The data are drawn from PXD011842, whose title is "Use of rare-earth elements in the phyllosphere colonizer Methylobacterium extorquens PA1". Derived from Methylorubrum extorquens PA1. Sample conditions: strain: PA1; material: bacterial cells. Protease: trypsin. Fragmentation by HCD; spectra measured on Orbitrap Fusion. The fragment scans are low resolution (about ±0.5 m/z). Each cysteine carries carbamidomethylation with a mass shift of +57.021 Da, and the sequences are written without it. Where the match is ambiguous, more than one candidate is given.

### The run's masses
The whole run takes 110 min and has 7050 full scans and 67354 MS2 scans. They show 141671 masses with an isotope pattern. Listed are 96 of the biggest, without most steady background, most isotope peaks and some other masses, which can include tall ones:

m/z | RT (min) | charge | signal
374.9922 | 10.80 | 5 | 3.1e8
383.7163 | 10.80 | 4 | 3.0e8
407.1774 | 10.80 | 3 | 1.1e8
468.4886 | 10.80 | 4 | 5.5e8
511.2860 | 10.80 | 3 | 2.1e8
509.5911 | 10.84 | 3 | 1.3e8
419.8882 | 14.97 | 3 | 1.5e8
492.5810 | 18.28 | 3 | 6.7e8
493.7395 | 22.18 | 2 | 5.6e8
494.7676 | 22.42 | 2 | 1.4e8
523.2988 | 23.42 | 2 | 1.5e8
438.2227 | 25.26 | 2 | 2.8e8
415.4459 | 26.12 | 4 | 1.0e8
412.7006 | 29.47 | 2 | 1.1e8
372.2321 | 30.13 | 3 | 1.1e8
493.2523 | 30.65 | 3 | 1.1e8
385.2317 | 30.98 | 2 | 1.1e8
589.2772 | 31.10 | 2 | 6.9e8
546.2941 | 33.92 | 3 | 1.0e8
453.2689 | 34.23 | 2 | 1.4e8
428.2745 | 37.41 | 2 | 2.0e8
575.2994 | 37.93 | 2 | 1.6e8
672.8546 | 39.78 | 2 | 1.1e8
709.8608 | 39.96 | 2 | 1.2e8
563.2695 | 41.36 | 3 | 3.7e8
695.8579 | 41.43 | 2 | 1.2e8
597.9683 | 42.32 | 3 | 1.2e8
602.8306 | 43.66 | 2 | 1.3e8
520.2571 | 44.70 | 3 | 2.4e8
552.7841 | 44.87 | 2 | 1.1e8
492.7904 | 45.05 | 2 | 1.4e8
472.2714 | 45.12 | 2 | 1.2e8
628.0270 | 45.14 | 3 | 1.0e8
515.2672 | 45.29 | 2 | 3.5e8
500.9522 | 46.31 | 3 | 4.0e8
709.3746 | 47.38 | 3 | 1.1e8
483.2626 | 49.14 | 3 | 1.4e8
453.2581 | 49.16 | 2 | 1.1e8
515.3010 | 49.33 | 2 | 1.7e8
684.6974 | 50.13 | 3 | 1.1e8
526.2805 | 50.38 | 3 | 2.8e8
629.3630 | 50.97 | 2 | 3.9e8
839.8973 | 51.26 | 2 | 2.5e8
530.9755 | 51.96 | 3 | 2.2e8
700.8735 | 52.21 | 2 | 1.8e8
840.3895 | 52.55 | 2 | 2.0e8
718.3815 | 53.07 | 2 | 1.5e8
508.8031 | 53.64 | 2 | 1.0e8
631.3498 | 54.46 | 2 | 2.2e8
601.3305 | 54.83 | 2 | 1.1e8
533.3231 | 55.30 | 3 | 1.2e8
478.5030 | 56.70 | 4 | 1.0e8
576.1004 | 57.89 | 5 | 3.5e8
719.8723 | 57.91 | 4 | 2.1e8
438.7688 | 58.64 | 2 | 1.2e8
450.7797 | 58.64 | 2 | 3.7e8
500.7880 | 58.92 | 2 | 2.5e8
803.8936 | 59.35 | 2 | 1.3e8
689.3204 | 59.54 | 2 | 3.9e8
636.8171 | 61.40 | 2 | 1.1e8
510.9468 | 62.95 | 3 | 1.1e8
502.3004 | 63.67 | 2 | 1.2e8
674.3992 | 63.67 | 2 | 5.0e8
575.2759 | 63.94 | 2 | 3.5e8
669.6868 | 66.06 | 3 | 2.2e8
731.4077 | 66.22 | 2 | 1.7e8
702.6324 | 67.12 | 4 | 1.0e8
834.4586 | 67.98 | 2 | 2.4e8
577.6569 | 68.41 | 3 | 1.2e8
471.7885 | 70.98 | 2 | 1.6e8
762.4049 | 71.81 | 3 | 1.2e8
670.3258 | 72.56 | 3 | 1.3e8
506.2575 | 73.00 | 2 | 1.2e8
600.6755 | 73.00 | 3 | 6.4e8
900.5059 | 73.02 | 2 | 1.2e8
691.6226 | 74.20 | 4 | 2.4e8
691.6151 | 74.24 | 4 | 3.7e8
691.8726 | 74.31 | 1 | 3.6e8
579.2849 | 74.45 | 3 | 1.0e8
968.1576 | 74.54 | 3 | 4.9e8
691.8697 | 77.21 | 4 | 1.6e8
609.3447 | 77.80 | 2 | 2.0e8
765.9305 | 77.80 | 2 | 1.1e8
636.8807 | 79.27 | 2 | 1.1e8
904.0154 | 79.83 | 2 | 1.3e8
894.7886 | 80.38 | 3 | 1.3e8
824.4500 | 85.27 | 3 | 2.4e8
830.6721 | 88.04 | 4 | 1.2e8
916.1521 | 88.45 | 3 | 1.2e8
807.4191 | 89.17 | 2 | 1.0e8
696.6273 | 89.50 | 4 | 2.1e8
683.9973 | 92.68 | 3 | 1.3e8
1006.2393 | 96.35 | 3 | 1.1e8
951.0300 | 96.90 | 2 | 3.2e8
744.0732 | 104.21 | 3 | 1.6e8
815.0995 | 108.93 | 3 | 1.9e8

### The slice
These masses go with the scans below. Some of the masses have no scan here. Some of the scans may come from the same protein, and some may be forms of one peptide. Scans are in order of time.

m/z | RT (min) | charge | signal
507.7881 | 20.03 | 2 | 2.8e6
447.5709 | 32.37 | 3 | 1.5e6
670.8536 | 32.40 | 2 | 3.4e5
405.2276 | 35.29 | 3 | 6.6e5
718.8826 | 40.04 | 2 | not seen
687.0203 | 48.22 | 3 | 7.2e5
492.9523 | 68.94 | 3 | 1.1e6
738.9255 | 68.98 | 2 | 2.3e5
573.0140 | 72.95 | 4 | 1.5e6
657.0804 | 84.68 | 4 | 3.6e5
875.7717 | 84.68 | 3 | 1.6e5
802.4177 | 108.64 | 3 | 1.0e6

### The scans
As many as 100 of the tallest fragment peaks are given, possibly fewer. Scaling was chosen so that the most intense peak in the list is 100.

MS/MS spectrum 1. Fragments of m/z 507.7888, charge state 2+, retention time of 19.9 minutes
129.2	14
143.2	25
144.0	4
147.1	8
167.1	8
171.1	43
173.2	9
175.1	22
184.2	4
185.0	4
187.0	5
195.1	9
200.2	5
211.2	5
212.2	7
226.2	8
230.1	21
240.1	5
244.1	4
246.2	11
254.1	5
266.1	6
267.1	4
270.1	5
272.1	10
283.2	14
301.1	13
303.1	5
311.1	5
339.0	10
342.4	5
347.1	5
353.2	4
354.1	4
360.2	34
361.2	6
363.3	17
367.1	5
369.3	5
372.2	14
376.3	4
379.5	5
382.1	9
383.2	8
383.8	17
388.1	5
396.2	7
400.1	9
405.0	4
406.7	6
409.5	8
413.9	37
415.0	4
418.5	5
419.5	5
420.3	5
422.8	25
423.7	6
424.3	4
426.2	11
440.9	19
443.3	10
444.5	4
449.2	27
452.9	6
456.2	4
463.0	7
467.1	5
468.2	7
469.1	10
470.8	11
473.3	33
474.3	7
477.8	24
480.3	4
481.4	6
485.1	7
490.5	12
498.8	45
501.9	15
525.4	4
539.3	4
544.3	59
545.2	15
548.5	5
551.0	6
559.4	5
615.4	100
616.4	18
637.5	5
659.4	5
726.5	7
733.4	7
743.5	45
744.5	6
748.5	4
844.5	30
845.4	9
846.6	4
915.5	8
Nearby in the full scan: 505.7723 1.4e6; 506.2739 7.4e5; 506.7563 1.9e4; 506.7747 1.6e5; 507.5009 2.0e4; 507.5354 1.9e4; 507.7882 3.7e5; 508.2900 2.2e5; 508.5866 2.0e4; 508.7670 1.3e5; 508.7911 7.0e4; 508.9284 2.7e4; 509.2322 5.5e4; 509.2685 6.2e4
Peak identities: 175.1 (y1) | 360.2 (y3) | 473.3 (y4) | 544.3 (y5) | 615.4 (y6) | 743.5 (y7) | 844.5 (y8) | 422.8 (y8++) | 915.5 (y9) | 171.1 (b2) | 272.1 (b3) | 400.1 (b4) | 726.5 (y7-NH3) | 254.1 (b3-H2O) | 525.4 (b6-NH3) | 637.5 (b7-H2O) | 143.2 (a2) | 443.3 (a5) | 372.2 (a4 or y7++) | 498.8 (prec-H2O++) | 361.2 (y3 M+1) | 474.3 (y4 M+1) | 545.2 (y5 M+1) | 616.4 (y6 M+1) | 744.5 (y7 M+1) | 845.4 (y8 M+1)
Possible sequences:
#1 VATQAALGQR [confident, 99%]
Source protein: UDP-glucose 4-epimerase (galE, A0A2N9AP25, Methylorubrum extorquens)

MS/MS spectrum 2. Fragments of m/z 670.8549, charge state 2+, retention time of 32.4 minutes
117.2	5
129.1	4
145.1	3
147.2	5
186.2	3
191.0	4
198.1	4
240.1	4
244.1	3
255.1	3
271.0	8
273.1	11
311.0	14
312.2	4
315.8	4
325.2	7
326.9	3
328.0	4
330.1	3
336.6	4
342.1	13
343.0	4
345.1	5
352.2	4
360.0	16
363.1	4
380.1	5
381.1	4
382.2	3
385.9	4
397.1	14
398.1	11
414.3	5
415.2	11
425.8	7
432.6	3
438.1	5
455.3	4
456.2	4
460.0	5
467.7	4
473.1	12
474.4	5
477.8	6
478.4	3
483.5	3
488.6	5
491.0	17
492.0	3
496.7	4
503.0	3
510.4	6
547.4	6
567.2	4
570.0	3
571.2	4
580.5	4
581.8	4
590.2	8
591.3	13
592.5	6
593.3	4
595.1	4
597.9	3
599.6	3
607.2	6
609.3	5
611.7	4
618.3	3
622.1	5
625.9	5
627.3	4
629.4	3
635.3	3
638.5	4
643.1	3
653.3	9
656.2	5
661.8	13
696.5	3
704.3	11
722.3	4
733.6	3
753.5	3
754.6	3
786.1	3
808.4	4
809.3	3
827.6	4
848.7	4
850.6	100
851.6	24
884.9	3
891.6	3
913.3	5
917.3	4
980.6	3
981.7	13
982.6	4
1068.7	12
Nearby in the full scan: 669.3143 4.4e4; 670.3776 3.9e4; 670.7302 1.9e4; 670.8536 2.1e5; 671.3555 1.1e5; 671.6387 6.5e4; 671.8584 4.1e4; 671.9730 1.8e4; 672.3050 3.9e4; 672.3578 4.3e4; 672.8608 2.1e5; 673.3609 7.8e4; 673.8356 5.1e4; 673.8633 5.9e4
Peak identities: 147.2 (y1) | 510.4 (y4) | 753.5 (y7) | 850.6 (y8) | 981.7 (y9) | 1068.7 (y10) | 145.1 (b2) | 273.1 (b3) | 360.0 (b4) | 491.0 (b5) | 255.1 (b3-H2O) | 342.1 (b4-H2O) | 473.1 (b5-H2O) | 571.2 (b6-NH3) | 661.8 (prec-H2O++) | 492.0 (b5 M+1) | 851.6 (y8 M+1) | 982.6 (y9 M+1)
Possible sequences:
#1 SGQSMPAATHLIK [confident, 99%]
Source protein: UDP-glucose 4-epimerase (galE, A0A2N9AP25, Methylorubrum extorquens)

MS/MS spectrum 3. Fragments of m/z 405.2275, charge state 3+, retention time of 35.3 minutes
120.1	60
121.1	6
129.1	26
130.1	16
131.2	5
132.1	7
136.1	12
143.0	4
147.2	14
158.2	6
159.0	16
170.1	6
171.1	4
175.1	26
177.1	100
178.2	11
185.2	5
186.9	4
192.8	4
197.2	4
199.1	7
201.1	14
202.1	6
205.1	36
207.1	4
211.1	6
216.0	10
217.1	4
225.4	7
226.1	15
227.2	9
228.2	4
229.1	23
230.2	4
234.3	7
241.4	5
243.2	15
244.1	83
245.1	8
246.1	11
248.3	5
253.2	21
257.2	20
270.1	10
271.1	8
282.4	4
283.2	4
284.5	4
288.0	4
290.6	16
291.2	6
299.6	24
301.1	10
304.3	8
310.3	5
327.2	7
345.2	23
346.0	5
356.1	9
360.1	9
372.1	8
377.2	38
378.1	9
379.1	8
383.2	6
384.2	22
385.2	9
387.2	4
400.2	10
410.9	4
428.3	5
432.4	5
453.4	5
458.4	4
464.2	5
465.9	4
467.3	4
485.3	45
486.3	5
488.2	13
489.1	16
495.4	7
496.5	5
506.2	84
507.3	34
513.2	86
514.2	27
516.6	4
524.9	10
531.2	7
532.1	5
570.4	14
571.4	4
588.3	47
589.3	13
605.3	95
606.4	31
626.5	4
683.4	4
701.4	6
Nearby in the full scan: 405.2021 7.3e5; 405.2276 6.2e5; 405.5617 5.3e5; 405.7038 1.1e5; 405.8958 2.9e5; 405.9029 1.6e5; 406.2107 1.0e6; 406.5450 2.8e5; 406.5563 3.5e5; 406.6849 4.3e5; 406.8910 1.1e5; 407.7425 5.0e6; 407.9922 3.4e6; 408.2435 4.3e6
Peak identities: 147.2 (y1) | 244.1 (y2) | 345.2 (y3) | 531.2 (y4) | 588.3 (y5) | 701.4 (y6) | 270.1 (b2) | 384.2 (b3) | 513.2 (b4) | 257.2 (b4++) | 226.1 (y2-H2O) | 327.2 (y3-H2O) | 253.2 (b2-NH3) | 356.1 (a3) | 159.0 (imm. W) | 589.3 (y5 M+1)
Possible sequences:
#1 IRNELGWTPK [confident, 99%]
Source protein: UDP-glucose 4-epimerase (galE, A0A2N9AP25, Methylorubrum extorquens)

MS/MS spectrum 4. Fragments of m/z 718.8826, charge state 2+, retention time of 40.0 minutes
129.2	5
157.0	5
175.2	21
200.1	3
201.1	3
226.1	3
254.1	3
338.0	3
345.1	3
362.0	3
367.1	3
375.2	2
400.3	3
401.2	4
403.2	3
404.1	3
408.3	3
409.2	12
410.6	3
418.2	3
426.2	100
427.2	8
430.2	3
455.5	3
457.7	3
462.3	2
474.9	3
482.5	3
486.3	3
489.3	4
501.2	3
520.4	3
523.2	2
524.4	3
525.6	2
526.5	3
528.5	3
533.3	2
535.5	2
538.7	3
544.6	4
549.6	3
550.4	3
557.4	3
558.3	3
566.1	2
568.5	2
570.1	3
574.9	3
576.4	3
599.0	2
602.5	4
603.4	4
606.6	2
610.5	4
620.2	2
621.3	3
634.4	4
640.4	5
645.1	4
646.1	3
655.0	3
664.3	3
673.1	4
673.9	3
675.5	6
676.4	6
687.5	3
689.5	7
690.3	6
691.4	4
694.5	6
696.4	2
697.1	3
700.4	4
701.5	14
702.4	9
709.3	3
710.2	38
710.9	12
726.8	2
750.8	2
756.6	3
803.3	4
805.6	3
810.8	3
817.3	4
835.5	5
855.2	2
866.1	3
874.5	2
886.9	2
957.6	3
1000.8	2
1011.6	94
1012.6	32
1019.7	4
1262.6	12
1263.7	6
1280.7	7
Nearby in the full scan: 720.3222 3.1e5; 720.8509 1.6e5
Peak identities: 175.2 (y1) | 418.2 (y4) | 489.3 (y5) | 602.5 (y6) | 1011.6 (y10) | 1280.7 (y13) | 254.1 (b2) | 426.2 (b4) | 523.2 (b5) | 835.5 (b8) | 1019.7 (b10) | 1262.6 (b13) | 400.3 (y4-H2O) | 401.2 (y4-NH3) | 408.3 (b4-H2O) | 409.2 (b4-NH3) | 576.4 (b6-H2O) | 129.2 (a1) | 226.1 (a2) | 710.2 (prec-H2O++) | 427.2 (b4 M+1) | 1012.6 (y10 M+1)
Possible sequences:
#1 RPGDPAQIIAGADR [confident, 99%]
Source protein: UDP-glucose 4-epimerase (galE, A0A2N9AP25, Methylorubrum extorquens)

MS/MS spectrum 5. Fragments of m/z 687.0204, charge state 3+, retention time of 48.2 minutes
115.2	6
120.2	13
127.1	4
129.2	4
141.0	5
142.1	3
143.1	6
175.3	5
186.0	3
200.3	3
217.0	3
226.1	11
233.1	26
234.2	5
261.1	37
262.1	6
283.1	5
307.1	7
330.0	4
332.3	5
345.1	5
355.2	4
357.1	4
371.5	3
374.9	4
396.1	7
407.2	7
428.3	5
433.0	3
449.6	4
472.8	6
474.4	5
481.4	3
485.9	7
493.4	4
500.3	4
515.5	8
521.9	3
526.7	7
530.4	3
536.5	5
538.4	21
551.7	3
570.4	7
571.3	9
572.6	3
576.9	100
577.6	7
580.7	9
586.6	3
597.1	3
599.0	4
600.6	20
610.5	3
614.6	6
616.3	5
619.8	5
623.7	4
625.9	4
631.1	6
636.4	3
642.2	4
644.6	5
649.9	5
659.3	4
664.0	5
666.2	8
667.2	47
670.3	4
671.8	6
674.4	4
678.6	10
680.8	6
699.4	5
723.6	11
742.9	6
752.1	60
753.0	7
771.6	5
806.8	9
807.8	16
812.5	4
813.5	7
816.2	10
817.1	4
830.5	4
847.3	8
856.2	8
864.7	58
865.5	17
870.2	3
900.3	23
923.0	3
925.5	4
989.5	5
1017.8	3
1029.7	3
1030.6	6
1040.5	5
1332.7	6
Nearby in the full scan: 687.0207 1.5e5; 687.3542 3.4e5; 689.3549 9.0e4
Peak identities: 345.1 (y3) | 813.5 (y8) | 1029.7 (y10) | 515.5 (y10++) | 1332.7 (y13) | 667.2 (y13++) | 723.6 (y14++) | 752.1 (y15++) | 816.2 (y16++) | 864.7 (y17++) | 576.9 (y17+++) | 900.3 (y18++) | 600.6 (y18+++) | 261.1 (b2) | 332.3 (b3) | 1030.6 (b10) | 571.3 (y5-NH3) | 806.8 (y16-H2O++) | 538.4 (y16-H2O+++) | 233.1 (a2) | 120.2 (imm. F)
Possible sequences:
#1 FLAPQGISTDSEAGPKDVAR [confident, 99%]
Source protein: Metal ABC transporter substrate-binding protein (KEC54_16070, A0AAX3W9K9, Methylorubrum extorquens)

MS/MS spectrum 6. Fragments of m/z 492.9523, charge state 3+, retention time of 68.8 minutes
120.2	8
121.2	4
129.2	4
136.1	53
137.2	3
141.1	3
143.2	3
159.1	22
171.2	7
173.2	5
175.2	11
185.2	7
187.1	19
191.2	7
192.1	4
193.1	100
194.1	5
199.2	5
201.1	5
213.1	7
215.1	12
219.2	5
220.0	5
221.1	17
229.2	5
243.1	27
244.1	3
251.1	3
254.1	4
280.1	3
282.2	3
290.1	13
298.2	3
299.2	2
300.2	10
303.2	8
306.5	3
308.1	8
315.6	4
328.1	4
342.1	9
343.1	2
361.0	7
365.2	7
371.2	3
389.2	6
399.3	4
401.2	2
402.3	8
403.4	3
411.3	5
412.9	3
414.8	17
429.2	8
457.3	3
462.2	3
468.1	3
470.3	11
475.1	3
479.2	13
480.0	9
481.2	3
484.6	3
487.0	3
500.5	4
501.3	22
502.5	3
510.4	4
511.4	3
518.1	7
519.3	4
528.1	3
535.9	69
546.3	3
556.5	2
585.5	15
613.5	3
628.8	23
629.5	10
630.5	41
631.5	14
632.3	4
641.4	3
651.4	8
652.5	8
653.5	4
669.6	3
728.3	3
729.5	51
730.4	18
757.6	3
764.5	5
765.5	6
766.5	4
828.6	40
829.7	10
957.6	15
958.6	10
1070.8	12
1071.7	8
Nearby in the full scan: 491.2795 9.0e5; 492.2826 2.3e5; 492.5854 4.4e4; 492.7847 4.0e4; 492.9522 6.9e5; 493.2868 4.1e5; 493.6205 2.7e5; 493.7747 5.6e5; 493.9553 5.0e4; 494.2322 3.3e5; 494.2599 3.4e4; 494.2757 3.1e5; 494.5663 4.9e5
Peak identities: 175.2 (y1) | 402.3 (y3) | 630.5 (y5) | 729.5 (y6) | 828.6 (y7) | 414.8 (y7++) | 957.6 (y8) | 479.2 (y8++) | 1070.8 (y9) | 535.9 (y9++) | 585.5 (y10++) | 628.8 (y11++) | 221.1 (b2) | 308.1 (b3) | 290.1 (b3-H2O) | 389.2 (b4-H2O) | 193.1 (a2) | 136.1 (imm. Y) | 403.4 (y3 M+1) | 631.5 (y5 M+1) | 829.7 (y7 M+1) | 1071.7 (y9 M+1)
Possible sequences:
#1 GYSVLEVVEVVKR [confident, 99%]
Source protein: UDP-glucose 4-epimerase (galE, A0A2N9AP25, Methylorubrum extorquens)

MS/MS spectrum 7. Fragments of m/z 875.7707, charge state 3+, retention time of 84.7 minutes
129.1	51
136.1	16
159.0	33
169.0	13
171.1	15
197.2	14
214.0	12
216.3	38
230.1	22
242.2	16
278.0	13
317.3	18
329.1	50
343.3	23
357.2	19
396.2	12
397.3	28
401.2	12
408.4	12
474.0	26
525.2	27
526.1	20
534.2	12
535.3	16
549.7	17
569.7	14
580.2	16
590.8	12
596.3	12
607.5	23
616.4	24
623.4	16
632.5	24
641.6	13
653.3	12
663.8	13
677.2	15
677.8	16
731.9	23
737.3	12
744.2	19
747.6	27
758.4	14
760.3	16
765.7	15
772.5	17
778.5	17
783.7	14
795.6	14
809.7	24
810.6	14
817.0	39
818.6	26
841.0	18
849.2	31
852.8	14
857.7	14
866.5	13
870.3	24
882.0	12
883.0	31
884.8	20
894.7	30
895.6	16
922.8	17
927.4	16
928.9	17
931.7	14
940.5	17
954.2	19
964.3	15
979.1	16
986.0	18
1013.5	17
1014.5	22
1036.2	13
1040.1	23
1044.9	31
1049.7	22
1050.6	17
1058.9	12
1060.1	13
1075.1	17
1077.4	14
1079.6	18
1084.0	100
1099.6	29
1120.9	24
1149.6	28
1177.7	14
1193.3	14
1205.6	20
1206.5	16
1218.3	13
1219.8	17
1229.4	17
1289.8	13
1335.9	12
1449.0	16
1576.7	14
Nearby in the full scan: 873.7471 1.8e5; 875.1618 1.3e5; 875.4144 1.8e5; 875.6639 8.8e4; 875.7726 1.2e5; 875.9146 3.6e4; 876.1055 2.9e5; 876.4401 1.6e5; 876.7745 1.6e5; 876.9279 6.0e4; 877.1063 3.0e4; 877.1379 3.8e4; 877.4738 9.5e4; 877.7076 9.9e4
Peak identities: 607.5 (y5) | 1049.7 (y9) | 817.0 (y16++) | 1040.1 (y19++) | 1084.0 (y20++) | 1205.6 (y22++) | 216.3 (b2) | 329.1 (b3) | 1177.7 (b10) | 1576.7 (b15) | 857.7 (b16++) | 136.1 (imm. Y) | 159.0 (imm. W) | 1050.6 (y9 M+1)
Possible sequences:
#1 SKLMSEWMLADAAAAHGFTYGVLR [confident, 99%]
Source protein: UDP-glucose 4-epimerase (galE, A0A2N9AP25, Methylorubrum extorquens)

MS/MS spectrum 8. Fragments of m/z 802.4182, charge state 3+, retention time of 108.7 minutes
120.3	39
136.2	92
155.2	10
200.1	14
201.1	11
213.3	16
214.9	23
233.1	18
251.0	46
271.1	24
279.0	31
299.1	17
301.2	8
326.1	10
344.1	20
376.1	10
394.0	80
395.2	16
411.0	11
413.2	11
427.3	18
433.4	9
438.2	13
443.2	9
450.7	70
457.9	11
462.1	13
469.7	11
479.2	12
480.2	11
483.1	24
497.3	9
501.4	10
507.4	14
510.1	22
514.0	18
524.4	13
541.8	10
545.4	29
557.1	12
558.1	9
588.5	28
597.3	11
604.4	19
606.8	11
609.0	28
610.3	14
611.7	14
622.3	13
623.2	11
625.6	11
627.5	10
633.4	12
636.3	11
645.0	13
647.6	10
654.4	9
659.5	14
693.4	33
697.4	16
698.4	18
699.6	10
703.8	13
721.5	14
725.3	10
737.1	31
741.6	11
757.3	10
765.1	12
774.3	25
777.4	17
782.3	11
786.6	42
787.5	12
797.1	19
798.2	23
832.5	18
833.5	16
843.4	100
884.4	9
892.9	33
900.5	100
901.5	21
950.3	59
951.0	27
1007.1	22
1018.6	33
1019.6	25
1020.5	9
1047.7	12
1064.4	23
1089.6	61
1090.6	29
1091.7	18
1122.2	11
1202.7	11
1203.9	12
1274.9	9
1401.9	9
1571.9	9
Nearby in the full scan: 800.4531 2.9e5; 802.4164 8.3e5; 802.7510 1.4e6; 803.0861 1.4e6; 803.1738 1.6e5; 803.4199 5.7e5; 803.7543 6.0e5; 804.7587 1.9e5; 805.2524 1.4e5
Peak identities: 588.5 (y5) | 832.5 (y7) | 1018.6 (y8) | 1089.6 (y9) | 545.4 (y9++) | 1202.7 (y10) | 1401.9 (y12) | 737.1 (y13++) | 1571.9 (y14) | 786.6 (y14++) | 843.4 (y15++) | 892.9 (y16++) | 950.3 (y17++) | 1064.4 (y19++) | 279.0 (b2) | 394.0 (b3) | 507.4 (b4) | 622.3 (b5) | 721.5 (b6) | 376.1 (b3-H2O) | 900.5 (b16-H2O++) | 251.0 (a2) | 136.2 (imm. Y) | 395.2 (b3 M+1) | 1019.6 (y8 M+1) | 1090.6 (y9 M+1)
Possible sequences:
#1 YDDLDVIVAQALAWEDTLAKR [confident, 99%]
Source protein: UDP-glucose 4-epimerase (galE, A0A2N9AP25, Methylorubrum extorquens)

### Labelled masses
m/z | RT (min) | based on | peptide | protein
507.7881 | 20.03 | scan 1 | VATQAALGQR | galE
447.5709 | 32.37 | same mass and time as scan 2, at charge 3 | SGQSMPAATHLIK | galE
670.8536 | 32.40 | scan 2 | SGQSMPAATHLIK | galE
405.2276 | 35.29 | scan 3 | IRNELGWTPK | galE
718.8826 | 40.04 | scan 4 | RPGDPAQIIAGADR | galE
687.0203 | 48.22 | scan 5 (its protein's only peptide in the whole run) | FLAPQGISTDSEAGPKDVAR | Metal ABC transporter substrate-binding protein (A0AAX3W9K9) (rests on one peptide)
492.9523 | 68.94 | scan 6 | GYSVLEVVEVVKR | galE
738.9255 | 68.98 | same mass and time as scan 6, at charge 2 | GYSVLEVVEVVKR | galE
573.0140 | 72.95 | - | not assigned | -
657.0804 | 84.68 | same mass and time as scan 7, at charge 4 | SKLMSEWMLADAAAAHGFTYGVLR | galE
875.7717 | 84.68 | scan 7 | SKLMSEWMLADAAAAHGFTYGVLR | galE
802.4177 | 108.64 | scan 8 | YDDLDVIVAQALAWEDTLAKR | galE

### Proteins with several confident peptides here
- Scans 1, 2, 3, 4, 6, 7 and 8: 7 peptides of UDP-glucose 4-epimerase (galE, A0A2N9AP25, Methylorubrum extorquens). These scans cover residues 145-168, 181-203, 257-269 and 283-327 of its 330 residues.